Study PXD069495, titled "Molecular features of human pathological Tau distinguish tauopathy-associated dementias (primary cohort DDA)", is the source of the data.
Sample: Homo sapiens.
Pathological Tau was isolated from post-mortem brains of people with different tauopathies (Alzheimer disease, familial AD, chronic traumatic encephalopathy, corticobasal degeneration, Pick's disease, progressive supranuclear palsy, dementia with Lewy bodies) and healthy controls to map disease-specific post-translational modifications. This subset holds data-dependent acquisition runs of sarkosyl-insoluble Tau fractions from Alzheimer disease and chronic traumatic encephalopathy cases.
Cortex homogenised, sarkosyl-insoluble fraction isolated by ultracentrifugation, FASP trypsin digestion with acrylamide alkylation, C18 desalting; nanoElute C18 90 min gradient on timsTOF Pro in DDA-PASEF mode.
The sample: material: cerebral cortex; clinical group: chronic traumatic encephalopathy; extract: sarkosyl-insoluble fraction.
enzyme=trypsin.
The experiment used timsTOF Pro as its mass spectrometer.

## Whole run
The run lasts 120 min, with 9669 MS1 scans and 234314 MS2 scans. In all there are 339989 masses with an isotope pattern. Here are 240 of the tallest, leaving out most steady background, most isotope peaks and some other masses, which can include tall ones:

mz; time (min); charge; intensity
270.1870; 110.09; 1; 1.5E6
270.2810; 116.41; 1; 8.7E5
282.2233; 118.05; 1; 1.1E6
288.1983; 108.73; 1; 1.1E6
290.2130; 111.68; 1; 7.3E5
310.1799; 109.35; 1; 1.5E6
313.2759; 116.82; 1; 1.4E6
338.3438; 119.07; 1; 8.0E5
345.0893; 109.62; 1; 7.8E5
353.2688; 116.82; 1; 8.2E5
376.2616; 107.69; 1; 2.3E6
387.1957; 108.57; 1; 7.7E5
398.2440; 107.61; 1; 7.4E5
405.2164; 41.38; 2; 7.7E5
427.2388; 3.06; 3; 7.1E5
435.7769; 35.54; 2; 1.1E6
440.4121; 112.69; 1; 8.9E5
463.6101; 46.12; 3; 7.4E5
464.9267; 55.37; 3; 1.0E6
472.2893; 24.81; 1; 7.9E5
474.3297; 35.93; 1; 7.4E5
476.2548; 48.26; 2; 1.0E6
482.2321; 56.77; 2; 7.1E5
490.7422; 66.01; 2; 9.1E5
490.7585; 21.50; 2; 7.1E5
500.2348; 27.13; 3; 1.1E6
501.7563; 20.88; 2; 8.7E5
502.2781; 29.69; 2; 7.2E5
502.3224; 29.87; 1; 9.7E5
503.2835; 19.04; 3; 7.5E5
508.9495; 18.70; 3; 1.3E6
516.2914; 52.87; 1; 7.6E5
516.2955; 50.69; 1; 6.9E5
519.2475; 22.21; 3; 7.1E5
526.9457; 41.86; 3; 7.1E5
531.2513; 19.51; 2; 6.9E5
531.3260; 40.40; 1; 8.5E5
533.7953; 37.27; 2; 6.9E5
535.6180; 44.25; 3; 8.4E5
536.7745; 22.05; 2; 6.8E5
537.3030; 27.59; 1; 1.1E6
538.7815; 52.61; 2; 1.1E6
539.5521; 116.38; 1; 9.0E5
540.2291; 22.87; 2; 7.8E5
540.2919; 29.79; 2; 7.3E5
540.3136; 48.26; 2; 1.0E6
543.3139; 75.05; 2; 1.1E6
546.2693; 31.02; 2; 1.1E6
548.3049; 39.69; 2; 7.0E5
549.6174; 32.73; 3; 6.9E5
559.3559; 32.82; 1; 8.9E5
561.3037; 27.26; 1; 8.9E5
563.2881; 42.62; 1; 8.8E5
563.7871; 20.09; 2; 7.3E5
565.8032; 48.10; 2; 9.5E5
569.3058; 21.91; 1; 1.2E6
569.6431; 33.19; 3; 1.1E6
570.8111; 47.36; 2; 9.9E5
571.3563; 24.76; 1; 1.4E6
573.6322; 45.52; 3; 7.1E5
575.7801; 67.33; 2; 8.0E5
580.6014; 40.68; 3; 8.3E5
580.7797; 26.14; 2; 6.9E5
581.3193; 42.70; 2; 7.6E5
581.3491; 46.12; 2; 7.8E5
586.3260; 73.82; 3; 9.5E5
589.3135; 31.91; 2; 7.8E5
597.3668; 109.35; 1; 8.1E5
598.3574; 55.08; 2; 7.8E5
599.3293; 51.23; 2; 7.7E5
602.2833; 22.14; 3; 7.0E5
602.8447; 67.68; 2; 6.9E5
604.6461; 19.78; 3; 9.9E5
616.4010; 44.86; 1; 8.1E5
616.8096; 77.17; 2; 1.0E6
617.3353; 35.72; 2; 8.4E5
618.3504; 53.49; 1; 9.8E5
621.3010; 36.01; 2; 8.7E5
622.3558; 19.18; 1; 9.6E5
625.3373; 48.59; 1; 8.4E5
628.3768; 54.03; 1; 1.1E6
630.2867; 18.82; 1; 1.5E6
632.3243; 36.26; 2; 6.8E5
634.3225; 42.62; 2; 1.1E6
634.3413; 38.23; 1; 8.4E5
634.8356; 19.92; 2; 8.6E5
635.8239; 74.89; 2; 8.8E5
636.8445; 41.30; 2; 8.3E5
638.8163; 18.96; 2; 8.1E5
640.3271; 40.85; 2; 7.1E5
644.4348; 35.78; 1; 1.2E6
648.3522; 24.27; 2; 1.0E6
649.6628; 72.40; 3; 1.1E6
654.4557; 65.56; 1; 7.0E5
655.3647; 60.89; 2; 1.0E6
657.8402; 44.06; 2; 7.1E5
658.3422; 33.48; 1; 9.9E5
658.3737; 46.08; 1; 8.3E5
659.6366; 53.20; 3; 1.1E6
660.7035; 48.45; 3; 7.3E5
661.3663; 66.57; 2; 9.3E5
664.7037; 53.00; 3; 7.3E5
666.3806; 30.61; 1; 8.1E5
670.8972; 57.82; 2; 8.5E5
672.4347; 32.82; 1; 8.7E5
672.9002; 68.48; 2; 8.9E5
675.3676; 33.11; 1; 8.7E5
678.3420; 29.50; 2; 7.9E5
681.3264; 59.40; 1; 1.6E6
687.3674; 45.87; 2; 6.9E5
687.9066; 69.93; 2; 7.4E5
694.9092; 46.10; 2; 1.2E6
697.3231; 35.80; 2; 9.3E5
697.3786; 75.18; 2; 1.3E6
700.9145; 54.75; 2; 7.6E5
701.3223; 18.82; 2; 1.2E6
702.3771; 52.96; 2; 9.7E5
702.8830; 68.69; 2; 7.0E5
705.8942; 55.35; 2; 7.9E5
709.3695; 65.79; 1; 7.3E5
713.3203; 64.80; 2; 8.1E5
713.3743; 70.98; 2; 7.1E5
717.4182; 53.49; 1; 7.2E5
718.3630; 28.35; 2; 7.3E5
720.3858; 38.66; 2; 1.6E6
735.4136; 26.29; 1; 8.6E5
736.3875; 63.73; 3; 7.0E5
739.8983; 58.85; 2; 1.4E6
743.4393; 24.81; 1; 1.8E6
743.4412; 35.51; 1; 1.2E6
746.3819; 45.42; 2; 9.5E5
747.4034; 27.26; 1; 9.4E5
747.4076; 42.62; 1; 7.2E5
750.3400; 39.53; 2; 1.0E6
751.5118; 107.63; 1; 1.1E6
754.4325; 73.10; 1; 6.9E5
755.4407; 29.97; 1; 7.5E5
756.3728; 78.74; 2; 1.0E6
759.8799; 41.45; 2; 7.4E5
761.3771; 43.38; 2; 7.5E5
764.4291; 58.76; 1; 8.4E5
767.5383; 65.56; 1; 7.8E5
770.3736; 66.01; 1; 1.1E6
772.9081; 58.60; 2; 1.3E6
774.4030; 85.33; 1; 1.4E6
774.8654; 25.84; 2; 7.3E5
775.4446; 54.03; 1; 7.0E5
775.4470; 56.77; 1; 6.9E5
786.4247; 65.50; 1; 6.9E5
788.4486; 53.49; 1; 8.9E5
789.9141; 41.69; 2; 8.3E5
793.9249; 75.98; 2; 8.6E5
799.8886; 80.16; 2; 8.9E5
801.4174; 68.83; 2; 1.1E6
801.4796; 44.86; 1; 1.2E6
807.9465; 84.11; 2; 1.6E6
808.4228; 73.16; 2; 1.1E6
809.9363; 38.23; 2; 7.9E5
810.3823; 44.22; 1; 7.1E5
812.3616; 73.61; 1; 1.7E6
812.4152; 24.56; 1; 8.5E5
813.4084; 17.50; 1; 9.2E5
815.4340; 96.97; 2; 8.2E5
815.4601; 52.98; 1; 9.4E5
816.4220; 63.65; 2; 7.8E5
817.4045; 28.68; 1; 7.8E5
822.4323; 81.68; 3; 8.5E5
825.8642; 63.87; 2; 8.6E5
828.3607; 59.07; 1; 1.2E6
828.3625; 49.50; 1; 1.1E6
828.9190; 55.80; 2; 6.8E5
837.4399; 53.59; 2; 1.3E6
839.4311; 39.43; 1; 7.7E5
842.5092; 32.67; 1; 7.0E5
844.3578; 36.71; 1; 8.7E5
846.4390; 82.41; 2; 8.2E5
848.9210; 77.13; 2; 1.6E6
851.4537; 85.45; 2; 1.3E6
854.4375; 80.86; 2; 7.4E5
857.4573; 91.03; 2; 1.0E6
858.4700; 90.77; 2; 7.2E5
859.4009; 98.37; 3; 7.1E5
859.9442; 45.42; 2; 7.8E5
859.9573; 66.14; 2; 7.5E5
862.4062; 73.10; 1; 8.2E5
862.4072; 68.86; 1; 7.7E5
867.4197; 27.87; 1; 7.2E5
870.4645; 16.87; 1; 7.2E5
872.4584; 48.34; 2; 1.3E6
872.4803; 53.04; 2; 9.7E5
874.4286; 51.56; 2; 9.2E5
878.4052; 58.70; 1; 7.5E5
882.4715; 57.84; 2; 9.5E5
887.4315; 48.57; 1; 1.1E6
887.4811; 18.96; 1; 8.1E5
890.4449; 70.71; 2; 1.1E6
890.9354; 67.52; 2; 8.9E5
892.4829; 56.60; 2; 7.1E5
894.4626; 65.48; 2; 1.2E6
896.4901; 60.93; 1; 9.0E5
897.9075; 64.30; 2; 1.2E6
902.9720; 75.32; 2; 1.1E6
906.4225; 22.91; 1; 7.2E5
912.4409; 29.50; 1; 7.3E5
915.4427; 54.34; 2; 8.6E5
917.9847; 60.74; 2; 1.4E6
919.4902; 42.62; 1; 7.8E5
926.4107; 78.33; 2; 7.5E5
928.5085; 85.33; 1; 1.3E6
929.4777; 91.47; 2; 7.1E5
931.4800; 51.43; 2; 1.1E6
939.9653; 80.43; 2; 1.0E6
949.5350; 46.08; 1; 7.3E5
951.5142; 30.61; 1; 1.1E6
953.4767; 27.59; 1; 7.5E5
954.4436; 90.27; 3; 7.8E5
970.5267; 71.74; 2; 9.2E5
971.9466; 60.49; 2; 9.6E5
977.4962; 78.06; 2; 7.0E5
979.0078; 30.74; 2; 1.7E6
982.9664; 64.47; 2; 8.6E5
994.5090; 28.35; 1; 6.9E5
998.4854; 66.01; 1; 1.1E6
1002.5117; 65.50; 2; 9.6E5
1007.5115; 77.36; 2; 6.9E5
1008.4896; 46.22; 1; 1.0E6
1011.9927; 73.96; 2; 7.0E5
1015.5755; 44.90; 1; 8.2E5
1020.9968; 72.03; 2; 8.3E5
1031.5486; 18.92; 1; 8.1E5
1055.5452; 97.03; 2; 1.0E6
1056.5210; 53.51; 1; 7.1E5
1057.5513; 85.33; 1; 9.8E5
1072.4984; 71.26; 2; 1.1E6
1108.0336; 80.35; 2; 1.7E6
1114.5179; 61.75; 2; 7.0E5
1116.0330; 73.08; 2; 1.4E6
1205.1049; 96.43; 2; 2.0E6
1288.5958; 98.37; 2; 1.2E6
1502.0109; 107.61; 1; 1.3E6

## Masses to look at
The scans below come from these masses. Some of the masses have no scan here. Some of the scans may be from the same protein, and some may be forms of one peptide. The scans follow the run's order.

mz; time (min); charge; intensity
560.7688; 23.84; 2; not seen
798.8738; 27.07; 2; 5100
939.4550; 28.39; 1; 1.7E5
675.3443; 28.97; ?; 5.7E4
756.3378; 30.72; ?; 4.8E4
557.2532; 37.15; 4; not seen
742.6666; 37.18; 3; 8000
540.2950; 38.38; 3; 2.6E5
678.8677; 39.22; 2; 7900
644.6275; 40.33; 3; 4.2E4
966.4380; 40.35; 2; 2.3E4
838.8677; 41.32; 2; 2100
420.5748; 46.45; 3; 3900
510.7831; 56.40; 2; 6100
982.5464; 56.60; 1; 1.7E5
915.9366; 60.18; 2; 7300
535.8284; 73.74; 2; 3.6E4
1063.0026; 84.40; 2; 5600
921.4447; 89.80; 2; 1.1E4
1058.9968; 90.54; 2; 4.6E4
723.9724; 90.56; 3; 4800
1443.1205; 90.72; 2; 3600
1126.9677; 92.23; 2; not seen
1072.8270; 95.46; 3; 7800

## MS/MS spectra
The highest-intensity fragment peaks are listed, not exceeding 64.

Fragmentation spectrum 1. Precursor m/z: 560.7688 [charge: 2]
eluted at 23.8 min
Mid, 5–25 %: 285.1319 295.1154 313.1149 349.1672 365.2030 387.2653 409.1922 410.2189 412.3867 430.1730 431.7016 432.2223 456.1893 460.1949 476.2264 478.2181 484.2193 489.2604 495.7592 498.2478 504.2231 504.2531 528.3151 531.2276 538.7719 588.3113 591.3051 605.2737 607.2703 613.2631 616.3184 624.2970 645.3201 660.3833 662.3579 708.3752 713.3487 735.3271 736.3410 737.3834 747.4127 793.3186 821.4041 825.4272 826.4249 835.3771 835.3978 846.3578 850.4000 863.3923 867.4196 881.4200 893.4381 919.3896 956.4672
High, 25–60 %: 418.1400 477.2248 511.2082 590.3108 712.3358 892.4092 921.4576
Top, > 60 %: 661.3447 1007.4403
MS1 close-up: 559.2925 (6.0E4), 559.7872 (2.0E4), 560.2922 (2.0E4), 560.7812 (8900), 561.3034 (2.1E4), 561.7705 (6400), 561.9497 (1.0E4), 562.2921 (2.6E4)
Call: IN[Deamidated]GC[Propionamide]AIQC[Propionamide]R (0.99)
Peak labels: 349.17 -> y2+, 477.22 -> y3+, 590.31 -> y4+, 661.34 -> y5+, 835.40 -> y6+, 892.41 -> y7+, 1007.44 -> y8+, 504.22 -> y8++, 460.19 -> b4+, 531.23 -> b5+, 418.14 -> int N[Deamidated]GC[Propionamide]A

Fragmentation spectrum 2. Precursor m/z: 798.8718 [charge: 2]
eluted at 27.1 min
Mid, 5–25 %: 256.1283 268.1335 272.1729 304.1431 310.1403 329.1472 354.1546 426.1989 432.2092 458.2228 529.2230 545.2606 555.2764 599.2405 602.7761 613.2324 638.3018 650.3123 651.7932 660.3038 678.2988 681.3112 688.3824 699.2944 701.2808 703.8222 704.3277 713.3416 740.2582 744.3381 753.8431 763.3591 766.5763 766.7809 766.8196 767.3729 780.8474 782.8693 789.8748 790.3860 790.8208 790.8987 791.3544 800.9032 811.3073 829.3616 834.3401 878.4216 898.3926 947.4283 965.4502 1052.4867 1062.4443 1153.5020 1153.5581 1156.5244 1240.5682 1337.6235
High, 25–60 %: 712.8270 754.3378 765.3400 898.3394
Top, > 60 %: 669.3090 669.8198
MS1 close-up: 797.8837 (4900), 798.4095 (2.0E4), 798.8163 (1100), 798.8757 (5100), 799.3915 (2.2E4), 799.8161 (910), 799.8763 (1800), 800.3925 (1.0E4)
Call: TASPSTSSIDSATDTR (0.99)
Peak labels: 650.31 -> y6+, 765.34 -> y7+, 878.42 -> y8+, 965.45 -> y9+, 1052.49 -> y10+, 1240.57 -> y12+, 1337.62 -> y13+, 669.31 -> y13++, 712.83 -> y14++, 545.26 -> b6+, 947.43 -> b10+, 660.30 -> y13-H2O++, 703.82 -> y14-H2O++, 704.33 -> y14-NH3++, 426.20 -> b5-H2O+, 789.87 -> precursor-H2O++, 256.13 -> int ASP

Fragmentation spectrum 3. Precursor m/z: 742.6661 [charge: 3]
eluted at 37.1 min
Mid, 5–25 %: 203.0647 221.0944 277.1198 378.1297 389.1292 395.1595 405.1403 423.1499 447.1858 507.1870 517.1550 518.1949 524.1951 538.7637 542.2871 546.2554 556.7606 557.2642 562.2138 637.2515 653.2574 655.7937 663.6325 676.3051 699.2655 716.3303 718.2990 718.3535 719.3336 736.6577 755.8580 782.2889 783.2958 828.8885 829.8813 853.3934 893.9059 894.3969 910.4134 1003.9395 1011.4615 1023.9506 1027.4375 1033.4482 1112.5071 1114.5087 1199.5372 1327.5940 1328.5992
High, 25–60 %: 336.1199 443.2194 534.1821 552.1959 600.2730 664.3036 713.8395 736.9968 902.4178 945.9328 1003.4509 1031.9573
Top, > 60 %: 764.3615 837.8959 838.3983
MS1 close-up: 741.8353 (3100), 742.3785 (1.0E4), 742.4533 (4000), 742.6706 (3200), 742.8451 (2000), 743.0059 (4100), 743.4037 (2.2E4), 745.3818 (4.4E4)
Call: YGDSEFTVQSTTGHC[Propionamide]VHMR (0.99)
Peak labels: 443.22 -> y3+, 542.29 -> y4+, 716.33 -> y5+, 853.39 -> y6+, 910.41 -> y7+, 1011.46 -> y8+, 1112.51 -> y9+, 556.76 -> y9++, 1199.54 -> y10+, 600.27 -> y10++, 1327.59 -> y11+, 664.30 -> y11++, 713.84 -> y12++, 764.36 -> y13++, 837.90 -> y14++, 902.42 -> y15++, 945.93 -> y16++, 1003.45 -> y17++, 1031.96 -> y18++, 221.09 -> b2+, 336.12 -> b3+, 423.15 -> b4+, 552.20 -> b5+, 699.27 -> b6+, 1027.44 -> b9+, 655.79 -> y11-NH3++, 755.86 -> y13-NH3++, 828.89 -> y14-H2O++, 893.91 -> y15-NH3++, 405.14 -> b4-H2O+, 534.18 -> b5-H2O+, 782.29 -> b7-H2O+, 395.16 -> a4+, 524.20 -> a5+, 736.66 -> precursor-H2O+++, 737.00 -> precursor-NH3+++, 203.06 -> int DS, 277.12 -> int EF, 389.13 -> int GDSE, 557.26 -> y9++ isotope, 783.30 -> b7-H2O+ isotope, 838.40 -> y14++ isotope, 1328.60 -> y11+ isotope

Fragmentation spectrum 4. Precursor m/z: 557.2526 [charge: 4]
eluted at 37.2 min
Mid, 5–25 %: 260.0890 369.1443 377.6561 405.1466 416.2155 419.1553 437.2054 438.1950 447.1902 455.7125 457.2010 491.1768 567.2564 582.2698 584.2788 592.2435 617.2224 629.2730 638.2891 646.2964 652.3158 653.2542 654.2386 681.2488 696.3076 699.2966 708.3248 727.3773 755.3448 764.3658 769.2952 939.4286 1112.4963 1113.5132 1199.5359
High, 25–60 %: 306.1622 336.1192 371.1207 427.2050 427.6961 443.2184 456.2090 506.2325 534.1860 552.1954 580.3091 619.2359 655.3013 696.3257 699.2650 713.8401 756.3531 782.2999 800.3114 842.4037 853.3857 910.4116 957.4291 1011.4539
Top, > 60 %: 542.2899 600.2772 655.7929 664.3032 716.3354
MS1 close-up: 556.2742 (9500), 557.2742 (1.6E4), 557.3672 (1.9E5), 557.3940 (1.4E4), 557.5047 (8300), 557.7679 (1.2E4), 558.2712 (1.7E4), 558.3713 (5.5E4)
Same neutral mass as scan 3, at another charge and at about the same time. Recurring here: scan 3's y7+, y8+, y9+, y10+, y10++, y11++, y12++ and y13++.
Call: YGDSEFTVQSTTGHC[Propionamide]VHMR (0.99)
Peak labels: 306.16 -> y2+, 443.22 -> y3+, 542.29 -> y4+, 716.34 -> y5+, 853.39 -> y6+, 427.21 -> y6++, 910.41 -> y7+, 455.71 -> y7++, 1011.45 -> y8+, 506.23 -> y8++, 1112.50 -> y9+, 1199.54 -> y10+, 600.28 -> y10++, 664.30 -> y11++, 713.84 -> y12++, 764.37 -> y13++, 336.12 -> b3+, 552.20 -> b5+, 699.27 -> b6+, 800.31 -> b7+, 699.30 -> y5-NH3+, 447.19 -> y7-NH3++, 655.30 -> y11-H2O++, 655.79 -> y11-NH3++, 755.34 -> y13-H2O++, 405.15 -> b4-H2O+, 534.19 -> b5-H2O+, 681.25 -> b6-H2O+, 782.30 -> b7-H2O+, 260.09 -> int GDS, 416.22 -> int TVQS

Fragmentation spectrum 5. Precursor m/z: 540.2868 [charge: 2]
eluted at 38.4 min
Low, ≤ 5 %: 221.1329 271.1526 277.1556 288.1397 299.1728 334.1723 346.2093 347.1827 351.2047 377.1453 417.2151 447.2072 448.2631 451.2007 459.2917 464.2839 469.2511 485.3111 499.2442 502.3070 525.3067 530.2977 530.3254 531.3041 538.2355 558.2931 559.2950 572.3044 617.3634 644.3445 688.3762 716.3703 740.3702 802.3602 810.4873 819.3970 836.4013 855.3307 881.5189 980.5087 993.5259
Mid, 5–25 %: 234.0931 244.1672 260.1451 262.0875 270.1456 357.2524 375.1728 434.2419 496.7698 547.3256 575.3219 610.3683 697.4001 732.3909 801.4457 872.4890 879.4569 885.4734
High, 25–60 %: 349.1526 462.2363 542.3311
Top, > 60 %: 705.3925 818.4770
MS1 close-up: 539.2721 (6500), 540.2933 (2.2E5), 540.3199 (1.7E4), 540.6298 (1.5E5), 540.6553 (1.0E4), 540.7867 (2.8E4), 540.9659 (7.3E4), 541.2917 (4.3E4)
Call: SC[Propionamide]LYGQLPK (0.99)
Peak labels: 244.17 -> y2+, 357.25 -> y3+, 485.31 -> y4+, 542.33 -> y5+, 705.39 -> y6+, 818.48 -> y7+, 496.77 -> y8++, 262.09 -> b2+, 375.17 -> b3+, 538.24 -> b4+, 836.40 -> b7+, 525.31 -> y5-NH3+, 688.38 -> y6-NH3+, 801.45 -> y7-NH3+, 234.09 -> a2+, 260.15 -> int C[Propionamide]L-CO, 277.16 -> int LY, 288.14 -> int C[Propionamide]L, 299.17 -> int GQL, 349.15 -> int YGQ, 451.20 -> int C[Propionamide]LY, 462.24 -> int LYGQ

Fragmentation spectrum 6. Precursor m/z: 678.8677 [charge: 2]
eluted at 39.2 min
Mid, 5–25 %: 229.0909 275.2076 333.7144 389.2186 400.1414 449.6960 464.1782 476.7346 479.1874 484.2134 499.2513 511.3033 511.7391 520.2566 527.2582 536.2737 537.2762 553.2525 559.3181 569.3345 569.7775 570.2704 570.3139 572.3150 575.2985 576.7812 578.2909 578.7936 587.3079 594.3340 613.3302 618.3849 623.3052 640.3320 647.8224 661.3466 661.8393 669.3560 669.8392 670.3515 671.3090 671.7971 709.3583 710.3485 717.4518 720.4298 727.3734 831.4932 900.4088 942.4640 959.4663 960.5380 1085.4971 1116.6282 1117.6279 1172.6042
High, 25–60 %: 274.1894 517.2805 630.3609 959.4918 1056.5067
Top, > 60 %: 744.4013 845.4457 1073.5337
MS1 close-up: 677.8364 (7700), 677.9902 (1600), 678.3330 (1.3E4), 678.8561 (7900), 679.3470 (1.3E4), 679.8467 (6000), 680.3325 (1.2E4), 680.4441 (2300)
Call: LAVNNTNLQDVR (0.99)
Peak labels: 274.19 -> y2+, 389.22 -> y3+, 517.28 -> y4+, 630.36 -> y5+, 744.40 -> y6+, 845.45 -> y7+, 959.49 -> y8+, 1073.53 -> y9+, 537.28 -> y9++, 1172.60 -> y10+, 613.33 -> b6+, 727.37 -> b7+, 942.46 -> y8-NH3+, 1056.51 -> y9-NH3+, 578.29 -> y10-NH3++, 709.36 -> b7-H2O+, 710.35 -> b7-NH3+, 670.35 -> precursor-NH3++, 578.79 -> y10-NH3++ isotope

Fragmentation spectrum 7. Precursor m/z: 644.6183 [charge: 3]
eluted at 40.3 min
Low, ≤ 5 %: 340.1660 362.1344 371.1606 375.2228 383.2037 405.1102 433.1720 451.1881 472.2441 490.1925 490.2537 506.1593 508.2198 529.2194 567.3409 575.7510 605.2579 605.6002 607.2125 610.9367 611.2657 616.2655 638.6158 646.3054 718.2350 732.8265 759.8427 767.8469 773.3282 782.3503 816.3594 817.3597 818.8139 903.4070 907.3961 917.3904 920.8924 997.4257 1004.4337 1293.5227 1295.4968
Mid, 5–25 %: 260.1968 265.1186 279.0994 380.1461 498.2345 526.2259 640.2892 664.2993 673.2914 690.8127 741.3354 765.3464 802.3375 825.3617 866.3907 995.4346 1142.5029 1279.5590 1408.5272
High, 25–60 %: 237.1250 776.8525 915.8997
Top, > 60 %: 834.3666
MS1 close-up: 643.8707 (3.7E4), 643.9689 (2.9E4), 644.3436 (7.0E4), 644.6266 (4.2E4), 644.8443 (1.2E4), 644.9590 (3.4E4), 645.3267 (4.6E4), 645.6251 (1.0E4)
Call: TYDATTHFETTC[Propionamide]DDIK (0.99)
Peak labels: 260.20 -> y2+, 375.22 -> y3+, 490.25 -> y4+, 664.30 -> y5+, 765.35 -> y6+, 866.39 -> y7+, 995.43 -> y8+, 1142.50 -> y9+, 1279.56 -> y10+, 640.29 -> y10++, 690.81 -> y11++, 741.34 -> y12++, 776.85 -> y13++, 834.37 -> y14++, 915.90 -> y15++, 610.94 -> y15+++, 265.12 -> b2+, 380.15 -> b3+, 451.19 -> b4+, 472.24 -> y4-H2O+, 732.83 -> y12-NH3++, 767.85 -> y13-H2O++, 825.36 -> y14-H2O++, 907.40 -> y15-NH3++, 362.13 -> b3-H2O+, 433.17 -> b4-H2O+, 237.13 -> a2+, 638.62 -> precursor-H2O+++, 279.10 -> int YD, 405.11 -> int C[Propionamide]DD, 506.16 -> int TC[Propionamide]DD

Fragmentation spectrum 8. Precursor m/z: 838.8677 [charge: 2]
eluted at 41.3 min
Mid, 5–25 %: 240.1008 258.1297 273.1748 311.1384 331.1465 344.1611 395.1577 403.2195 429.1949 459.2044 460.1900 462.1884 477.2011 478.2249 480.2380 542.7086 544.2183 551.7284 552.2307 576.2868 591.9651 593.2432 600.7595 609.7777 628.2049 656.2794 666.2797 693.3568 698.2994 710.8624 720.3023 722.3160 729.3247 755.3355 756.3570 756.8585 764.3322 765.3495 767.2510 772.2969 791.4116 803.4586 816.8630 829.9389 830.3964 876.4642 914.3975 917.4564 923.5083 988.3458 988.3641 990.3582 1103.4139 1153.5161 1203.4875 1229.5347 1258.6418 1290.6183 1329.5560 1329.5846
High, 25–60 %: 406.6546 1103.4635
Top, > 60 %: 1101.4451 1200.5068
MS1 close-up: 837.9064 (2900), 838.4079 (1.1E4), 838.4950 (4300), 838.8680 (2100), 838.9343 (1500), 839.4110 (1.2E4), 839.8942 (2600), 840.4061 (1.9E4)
Call: NMC[Propionamide]EHSNTLVQQAM (0.50); something else (0.50)
Peak labels: 576.29 -> y5+, 988.36 -> b8+, 1101.45 -> b9+, 1200.51 -> b10+, 600.76 -> b10++, 764.33 -> b13++, 459.20 -> y4-H2O+, 460.19 -> y4-NH3+, 542.71 -> b9-NH3++, 656.28 -> b11-NH3++, 720.30 -> b12-NH3++, 755.34 -> b13-H2O++

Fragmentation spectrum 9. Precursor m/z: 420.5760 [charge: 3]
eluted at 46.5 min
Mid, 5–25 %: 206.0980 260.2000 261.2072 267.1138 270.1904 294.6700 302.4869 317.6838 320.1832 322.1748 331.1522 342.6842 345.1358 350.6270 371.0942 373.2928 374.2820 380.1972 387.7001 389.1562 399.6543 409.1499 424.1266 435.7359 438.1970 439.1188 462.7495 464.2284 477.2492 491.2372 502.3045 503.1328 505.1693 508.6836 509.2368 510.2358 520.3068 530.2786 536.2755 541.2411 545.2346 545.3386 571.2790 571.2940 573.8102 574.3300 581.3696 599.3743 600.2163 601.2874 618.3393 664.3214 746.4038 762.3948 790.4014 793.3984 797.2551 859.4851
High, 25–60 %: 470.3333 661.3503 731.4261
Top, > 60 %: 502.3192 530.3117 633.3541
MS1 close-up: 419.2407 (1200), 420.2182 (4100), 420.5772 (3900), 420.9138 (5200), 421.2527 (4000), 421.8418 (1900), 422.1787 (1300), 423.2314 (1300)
Call: IRPYMEPILK (0.99)
Peak labels: 260.20 -> y2+, 470.33 -> y4+, 599.37 -> y5+, 573.81 -> y9++, 270.19 -> b2+, 530.31 -> b4+, 661.35 -> b5+, 790.40 -> b6+, 581.37 -> y5-H2O+, 322.17 -> b5-H2O++, 633.35 -> a5+, 762.39 -> a6+

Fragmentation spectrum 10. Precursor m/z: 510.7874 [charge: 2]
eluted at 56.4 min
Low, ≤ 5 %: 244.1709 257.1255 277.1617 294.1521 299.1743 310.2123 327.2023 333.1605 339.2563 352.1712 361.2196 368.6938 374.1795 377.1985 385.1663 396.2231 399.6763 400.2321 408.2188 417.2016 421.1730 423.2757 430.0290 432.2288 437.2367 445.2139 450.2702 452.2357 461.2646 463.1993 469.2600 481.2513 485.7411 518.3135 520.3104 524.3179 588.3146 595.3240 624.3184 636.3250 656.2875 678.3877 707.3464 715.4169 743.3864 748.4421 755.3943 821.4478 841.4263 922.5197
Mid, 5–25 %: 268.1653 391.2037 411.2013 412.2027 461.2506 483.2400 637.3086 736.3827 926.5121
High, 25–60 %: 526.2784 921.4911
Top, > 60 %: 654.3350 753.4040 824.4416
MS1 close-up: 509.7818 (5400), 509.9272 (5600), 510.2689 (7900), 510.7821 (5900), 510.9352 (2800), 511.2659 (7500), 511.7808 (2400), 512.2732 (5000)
Call: VPAVQGFFR (0.99)
Peak labels: 469.26 -> y3+, 526.28 -> y4+, 654.34 -> y5+, 753.40 -> y6+, 824.44 -> y7+, 921.49 -> y8+, 461.25 -> y8++, 268.17 -> b3+, 637.31 -> y5-NH3+, 736.38 -> y6-NH3+, 368.69 -> y6-NH3++, 396.22 -> int PAVQ

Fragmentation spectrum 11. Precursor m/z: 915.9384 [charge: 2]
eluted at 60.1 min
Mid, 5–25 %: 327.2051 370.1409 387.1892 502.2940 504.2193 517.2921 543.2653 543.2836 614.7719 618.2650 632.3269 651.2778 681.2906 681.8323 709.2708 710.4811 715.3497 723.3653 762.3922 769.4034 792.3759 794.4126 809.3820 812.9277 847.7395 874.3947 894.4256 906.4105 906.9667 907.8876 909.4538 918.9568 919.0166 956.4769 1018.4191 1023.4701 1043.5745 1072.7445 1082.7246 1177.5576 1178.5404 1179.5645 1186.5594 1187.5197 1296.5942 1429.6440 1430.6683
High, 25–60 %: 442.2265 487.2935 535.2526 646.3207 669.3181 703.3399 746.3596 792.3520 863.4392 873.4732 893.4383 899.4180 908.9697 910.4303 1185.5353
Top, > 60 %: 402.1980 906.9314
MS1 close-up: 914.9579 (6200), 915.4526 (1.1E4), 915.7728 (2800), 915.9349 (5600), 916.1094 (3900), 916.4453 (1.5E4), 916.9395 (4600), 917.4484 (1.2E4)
Call: KGTDIMYTGTLDC[Propionamide]WR (0.90)
Peak labels: 535.25 -> y3+, 1185.54 -> y9+, 1429.64 -> y11+, 402.20 -> b4+, 646.32 -> b6+, 809.38 -> b7+, 910.43 -> b8+, 1296.59 -> b12+, 792.35 -> b7-NH3+, 906.93 -> precursor-H2O++, 387.19 -> int GTDI

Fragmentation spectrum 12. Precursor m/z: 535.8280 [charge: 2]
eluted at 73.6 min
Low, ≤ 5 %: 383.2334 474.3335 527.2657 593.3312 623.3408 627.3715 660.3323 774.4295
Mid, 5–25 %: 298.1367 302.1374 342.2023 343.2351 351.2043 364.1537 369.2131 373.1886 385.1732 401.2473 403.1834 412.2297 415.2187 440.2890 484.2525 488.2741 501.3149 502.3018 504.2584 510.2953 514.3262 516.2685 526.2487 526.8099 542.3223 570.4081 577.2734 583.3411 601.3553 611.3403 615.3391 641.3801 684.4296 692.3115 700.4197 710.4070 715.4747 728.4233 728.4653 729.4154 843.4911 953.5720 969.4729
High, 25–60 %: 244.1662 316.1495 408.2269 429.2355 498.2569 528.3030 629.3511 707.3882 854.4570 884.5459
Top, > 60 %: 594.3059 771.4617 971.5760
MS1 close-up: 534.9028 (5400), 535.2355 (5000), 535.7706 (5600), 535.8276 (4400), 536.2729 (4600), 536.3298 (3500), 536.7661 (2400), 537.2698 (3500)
Call: VSISDLLVPK (0.99)
Peak labels: 244.17 -> y2+, 343.24 -> y3+, 684.43 -> y6+, 771.46 -> y7+, 884.55 -> y8+, 971.58 -> y9+, 615.34 -> b6+, 728.42 -> b7+, 953.57 -> y9-H2O+, 369.21 -> b4-H2O+, 710.41 -> b7-H2O+, 316.15 -> int ISD, 342.20 -> int DLL, 403.18 -> int SISD, 429.24 -> int ISDL

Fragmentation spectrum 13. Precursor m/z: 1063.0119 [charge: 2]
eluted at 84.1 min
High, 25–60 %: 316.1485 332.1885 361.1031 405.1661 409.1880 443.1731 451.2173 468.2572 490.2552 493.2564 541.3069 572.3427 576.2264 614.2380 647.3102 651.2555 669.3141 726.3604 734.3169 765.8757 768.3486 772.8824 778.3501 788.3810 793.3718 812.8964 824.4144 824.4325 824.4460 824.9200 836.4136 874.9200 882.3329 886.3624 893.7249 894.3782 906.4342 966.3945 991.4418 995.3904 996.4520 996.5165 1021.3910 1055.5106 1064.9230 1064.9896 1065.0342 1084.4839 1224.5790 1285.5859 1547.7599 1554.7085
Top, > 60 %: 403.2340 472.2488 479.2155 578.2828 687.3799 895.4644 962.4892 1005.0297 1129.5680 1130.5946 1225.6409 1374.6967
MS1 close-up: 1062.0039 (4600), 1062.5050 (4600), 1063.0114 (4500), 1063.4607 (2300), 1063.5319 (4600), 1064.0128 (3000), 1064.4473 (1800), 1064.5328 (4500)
Call: SDIYVC[Propionamide]MISFAHNVAAQGK (0.99)
Peak labels: 332.19 -> y3+, 403.23 -> y4+, 687.38 -> y7+, 824.43 -> y8+, 895.46 -> y9+, 1129.57 -> y11+, 1547.76 -> y14+, 316.15 -> b3+, 479.22 -> b4+, 578.28 -> b5+, 996.45 -> b8+, 1225.64 -> y12-NH3+, 765.88 -> y14-NH3++, 734.32 -> b6-H2O+, 768.35 -> b13-NH3++, 451.22 -> a4+

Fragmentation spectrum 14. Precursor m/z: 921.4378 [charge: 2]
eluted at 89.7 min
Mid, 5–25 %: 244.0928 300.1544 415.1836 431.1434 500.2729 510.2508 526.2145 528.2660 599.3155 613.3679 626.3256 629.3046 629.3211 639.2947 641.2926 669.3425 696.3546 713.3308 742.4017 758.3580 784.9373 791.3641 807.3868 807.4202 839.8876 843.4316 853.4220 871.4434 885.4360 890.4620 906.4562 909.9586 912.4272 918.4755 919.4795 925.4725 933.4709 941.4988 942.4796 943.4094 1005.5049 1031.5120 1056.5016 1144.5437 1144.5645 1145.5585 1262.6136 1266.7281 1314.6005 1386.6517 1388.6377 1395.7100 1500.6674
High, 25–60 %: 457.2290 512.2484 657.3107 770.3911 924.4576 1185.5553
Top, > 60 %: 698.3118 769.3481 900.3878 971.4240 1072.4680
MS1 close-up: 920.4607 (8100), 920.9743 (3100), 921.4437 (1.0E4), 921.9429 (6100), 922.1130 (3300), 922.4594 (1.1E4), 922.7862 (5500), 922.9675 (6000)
Call: DLLDAELTAMAGESYSR (0.99)
Peak labels: 512.25 -> y4+, 641.29 -> y5+, 698.31 -> y6+, 769.35 -> y7+, 900.39 -> y8+, 971.42 -> y9+, 1072.47 -> y10+, 1185.56 -> y11+, 1314.60 -> y12+, 1500.67 -> y14+, 807.39 -> y15++, 457.23 -> b4+, 528.27 -> b5+, 657.31 -> b6+, 770.39 -> b7+, 871.44 -> b8+, 942.48 -> b9+, 1144.56 -> b11+, 510.25 -> b5-H2O+, 639.29 -> b6-H2O+, 853.42 -> b8-H2O+, 924.46 -> b9-H2O+, 500.27 -> a5+, 742.40 -> a7+, 912.43 -> precursor-H2O++, 300.15 -> int LDA

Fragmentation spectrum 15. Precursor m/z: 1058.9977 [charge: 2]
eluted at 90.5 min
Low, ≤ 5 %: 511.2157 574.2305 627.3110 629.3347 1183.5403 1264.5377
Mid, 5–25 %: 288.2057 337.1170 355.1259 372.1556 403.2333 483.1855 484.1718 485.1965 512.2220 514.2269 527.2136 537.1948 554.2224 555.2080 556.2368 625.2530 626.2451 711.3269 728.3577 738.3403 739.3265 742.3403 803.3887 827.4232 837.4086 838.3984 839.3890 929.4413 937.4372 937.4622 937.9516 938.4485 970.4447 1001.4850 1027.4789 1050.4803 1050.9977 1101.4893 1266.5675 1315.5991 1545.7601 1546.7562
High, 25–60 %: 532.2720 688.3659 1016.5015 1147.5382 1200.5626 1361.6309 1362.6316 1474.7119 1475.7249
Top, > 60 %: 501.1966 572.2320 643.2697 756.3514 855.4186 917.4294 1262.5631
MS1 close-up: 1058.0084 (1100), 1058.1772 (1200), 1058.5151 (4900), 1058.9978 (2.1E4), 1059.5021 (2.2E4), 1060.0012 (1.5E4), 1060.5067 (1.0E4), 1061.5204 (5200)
Call: DQQEAALVDMVNDGVEDLR (0.99)
Peak labels: 288.21 -> y2+, 403.23 -> y3+, 532.27 -> y4+, 688.37 -> y6+, 803.39 -> y7+, 917.43 -> y8+, 1016.50 -> y9+, 1147.54 -> y10+, 1262.56 -> y11+, 1361.63 -> y12+, 1474.71 -> y13+, 1545.76 -> y14+, 937.46 -> y17++, 1001.49 -> y18++, 372.16 -> b3+, 501.20 -> b4+, 572.23 -> b5+, 643.27 -> b6+, 756.35 -> b7+, 855.42 -> b8+, 970.44 -> b9+, 1101.49 -> b10+, 1200.56 -> b11+, 355.13 -> b3-NH3+, 483.19 -> b4-H2O+, 484.17 -> b4-NH3+, 554.22 -> b5-H2O+, 555.21 -> b5-NH3+, 625.25 -> b6-H2O+, 626.25 -> b6-NH3+, 738.34 -> b7-H2O+, 739.33 -> b7-NH3+, 837.41 -> b8-H2O+, 838.40 -> b8-NH3+, 1183.54 -> b11-NH3+, 728.36 -> a7+, 827.42 -> a8+, 1050.48 -> precursor-NH3++, 1362.63 -> y12+ isotope, 1475.72 -> y13+ isotope, 1546.76 -> y14+ isotope

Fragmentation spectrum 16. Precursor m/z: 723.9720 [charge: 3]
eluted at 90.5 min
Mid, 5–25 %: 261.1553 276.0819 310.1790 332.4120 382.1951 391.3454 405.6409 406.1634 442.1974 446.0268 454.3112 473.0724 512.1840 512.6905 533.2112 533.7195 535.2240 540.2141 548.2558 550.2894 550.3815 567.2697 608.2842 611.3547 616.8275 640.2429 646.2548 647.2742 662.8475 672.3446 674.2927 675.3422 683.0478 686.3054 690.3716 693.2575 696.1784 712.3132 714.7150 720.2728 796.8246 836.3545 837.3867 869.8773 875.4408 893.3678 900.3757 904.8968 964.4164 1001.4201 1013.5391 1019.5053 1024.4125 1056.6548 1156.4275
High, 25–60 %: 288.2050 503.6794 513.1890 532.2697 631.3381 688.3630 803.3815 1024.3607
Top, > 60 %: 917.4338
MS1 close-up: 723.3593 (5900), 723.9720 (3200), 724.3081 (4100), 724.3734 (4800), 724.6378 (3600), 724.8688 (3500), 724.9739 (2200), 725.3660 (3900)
Call: DQQEAALVDMVNDGVEDLR with an iron(III) ion in place of three protons (+52.911 Da); the site is not settled (0.40); something else (0.60)
Peak labels: 288.21 -> y2+, 532.27 -> y4+, 631.34 -> y5+, 688.36 -> y6+, 803.38 -> y7+, 917.43 -> y8+

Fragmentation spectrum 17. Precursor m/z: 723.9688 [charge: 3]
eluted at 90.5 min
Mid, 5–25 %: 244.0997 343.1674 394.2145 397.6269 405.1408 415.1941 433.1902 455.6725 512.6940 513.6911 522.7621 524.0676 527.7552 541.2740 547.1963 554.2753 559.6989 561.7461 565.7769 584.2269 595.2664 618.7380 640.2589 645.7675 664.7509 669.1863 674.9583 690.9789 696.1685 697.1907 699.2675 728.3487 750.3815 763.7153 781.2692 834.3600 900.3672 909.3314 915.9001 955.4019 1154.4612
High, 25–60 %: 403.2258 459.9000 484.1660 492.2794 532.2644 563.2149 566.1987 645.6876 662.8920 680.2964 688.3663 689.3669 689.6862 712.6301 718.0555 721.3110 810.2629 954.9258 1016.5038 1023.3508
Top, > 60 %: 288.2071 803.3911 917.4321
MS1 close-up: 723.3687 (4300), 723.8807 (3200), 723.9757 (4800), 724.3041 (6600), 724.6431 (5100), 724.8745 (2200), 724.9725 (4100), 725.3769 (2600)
Against scan 15, the neutral mass is about 52.90 Da heavier. Recurring here: scan 15's y2+, y3+, y4+, y6+, y7+, y8+ and y9+. Shifted by that mass: scan 15's b6+ to 696.17, b9+ to 1023.35.
Call: DQQEAALVDMVNDGVEDLR and an iron(III) ion in place of three protons (+52.911 Da), position not fixed by the fragments (0.90)
Peak labels: 288.21 -> y2+, 403.23 -> y3+, 532.26 -> y4+, 688.37 -> y6+, 803.39 -> y7+, 917.43 -> y8+, 1016.50 -> y9+, 696.17 -> b6+, 1023.35 -> b9+

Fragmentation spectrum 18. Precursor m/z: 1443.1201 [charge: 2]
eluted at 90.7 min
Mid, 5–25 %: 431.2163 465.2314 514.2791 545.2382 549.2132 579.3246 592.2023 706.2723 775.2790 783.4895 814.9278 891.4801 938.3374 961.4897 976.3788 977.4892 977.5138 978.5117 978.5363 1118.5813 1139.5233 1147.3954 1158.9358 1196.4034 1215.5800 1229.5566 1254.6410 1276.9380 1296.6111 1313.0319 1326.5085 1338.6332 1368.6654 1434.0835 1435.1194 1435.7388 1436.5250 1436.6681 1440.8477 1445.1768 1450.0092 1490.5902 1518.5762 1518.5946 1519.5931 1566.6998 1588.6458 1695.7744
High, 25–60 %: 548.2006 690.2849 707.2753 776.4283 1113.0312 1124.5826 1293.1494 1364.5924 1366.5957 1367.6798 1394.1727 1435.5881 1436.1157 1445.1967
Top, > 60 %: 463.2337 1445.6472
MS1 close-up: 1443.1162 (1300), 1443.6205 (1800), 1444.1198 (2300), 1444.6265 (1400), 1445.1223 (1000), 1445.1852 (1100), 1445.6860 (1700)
Call: ASPDGYDC[Propionamide]YFDNVGGEFSNTVIGQMK (0.90)
Peak labels: 463.23 -> y4+, 776.43 -> y7+, 977.51 -> y9+, 1124.58 -> y10+, 1367.68 -> y13+, 1695.77 -> y16+, 1229.56 -> y21++, 706.27 -> b7+, 1518.58 -> b13+, 1490.59 -> a13+

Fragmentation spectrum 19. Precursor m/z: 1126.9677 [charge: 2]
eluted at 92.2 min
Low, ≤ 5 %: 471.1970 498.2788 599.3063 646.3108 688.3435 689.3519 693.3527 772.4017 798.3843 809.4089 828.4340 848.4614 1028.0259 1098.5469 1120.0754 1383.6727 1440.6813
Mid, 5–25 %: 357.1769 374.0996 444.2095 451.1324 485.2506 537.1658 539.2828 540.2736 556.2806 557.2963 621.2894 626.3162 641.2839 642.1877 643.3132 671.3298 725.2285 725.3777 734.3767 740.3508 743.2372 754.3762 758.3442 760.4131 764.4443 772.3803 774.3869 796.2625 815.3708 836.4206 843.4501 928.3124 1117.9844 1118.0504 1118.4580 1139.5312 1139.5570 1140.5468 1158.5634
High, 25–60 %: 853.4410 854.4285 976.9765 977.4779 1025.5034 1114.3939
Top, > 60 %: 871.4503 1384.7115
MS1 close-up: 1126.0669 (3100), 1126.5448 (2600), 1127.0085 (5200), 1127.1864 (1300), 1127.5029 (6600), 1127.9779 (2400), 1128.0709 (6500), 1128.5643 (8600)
Call: [Acetyl]-M[Oxidation]DC[Propionamide]YTANWNPLGDSAFYR (0.99)
Peak labels: 485.25 -> y3+, 556.28 -> y4+, 643.31 -> y5+, 758.34 -> y6+, 815.37 -> y7+, 1025.50 -> y9+, 1139.56 -> y10+, 642.19 -> b4+, 743.24 -> b5+, 928.31 -> b7+, 1114.39 -> b8+, 725.23 -> b5-H2O+, 796.26 -> b6-H2O+, 451.13 -> a3+, 1118.46 -> precursor-NH3++

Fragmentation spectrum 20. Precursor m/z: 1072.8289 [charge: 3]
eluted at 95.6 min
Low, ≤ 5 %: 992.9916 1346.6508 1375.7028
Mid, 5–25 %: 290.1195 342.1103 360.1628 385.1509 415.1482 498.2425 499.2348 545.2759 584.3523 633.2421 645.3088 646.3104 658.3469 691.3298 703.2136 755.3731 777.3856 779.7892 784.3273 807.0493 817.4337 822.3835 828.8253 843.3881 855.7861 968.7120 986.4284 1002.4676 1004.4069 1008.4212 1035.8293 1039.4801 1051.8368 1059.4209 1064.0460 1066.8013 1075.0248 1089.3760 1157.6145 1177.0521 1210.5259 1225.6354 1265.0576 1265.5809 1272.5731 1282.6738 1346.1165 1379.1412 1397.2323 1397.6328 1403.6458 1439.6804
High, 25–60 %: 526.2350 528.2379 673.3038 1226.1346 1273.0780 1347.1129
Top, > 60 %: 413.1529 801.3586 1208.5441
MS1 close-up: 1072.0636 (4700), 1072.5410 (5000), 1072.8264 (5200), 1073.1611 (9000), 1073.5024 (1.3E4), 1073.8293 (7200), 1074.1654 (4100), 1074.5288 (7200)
Call: VTGEADVEFATHEEAVAAMSKDRANM[Oxidation]QHR (0.25); VTGEADVEFATHEEAVAAM[Oxidation]SKDRANMQHR (0.20); something else (0.55)
Same sequence; the site is what is uncertain.
Peak labels (top candidate): 1208.54 -> y21++, 1273.08 -> y22++, 801.36 -> b8+, 843.39 -> b16++, 290.12 -> int AMS

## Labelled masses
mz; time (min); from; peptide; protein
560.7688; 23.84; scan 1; IN[Deamidated]GC[Propionamide]AIQC[Propionamide]R; PC
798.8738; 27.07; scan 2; TASPSTSSIDSATDTR; ACAP3
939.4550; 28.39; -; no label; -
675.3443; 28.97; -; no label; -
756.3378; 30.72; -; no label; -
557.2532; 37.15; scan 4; YGDSEFTVQSTTGHC[Propionamide]VHMR; HNRNPF
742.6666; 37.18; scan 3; YGDSEFTVQSTTGHC[Propionamide]VHMR; HNRNPF
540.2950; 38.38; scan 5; SC[Propionamide]LYGQLPK; GSTP1
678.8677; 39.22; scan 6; LAVNNTNLQDVR; DLG3
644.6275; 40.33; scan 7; TYDATTHFETTC[Propionamide]DDIK; GDI2
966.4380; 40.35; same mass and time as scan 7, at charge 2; TYDATTHFETTC[Propionamide]DDIK; GDI2
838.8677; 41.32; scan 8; NMC[Propionamide]EHSNTLVQQAM (only a guess); MTOR, if the peptide is right
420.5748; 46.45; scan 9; IRPYMEPILK; MTOR
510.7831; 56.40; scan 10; VPAVQGFFR; MTOR
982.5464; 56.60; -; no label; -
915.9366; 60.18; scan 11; KGTDIMYTGTLDC[Propionamide]WR; SLC25A5
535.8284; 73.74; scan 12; VSISDLLVPK; GDI2
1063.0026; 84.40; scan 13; SDIYVC[Propionamide]MISFAHNVAAQGK; GDI2
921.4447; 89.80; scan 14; DLLDAELTAMAGESYSR; MTOR
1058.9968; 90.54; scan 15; DQQEAALVDMVNDGVEDLR; GSTP1
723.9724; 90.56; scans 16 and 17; DQQEAALVDMVNDGVEDLR + an iron(III) ion in place of three protons (+52.911 Da) (site open); GSTP1
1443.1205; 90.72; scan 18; ASPDGYDC[Propionamide]YFDNVGGEFSNTVIGQMK; PTGR1
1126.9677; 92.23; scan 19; [Acetyl]-M[Oxidation]DC[Propionamide]YTANWNPLGDSAFYR; VPS16
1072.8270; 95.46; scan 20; VTGEADVEFATHEEAVAAMSKDRANM[Oxidation]QHR (only a guess); HNRNPF, if the peptide is right

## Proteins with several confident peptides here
- Scans 5, 15 and 17: 2 peptides of Glutathione S-transferase P (GSTP1, P09211). These scans cover residues 47-55 and 83-101 of its 210 residues. Scan 16 may belong here too.
- Scans 7, 12 and 13: 3 peptides of Rab GDP dissociation inhibitor beta (GDI2, P50395). These scans cover residues 330-348, 381-390 and 403-418 of its 445 residues.
- Scans 9, 10 and 14: 3 peptides of Serine/threonine-protein kinase mTOR (MTOR, P42345). These scans cover residues 768-777, 1569-1585 and 1882-1890 of its 2549 residues. Scan 8 may belong here too.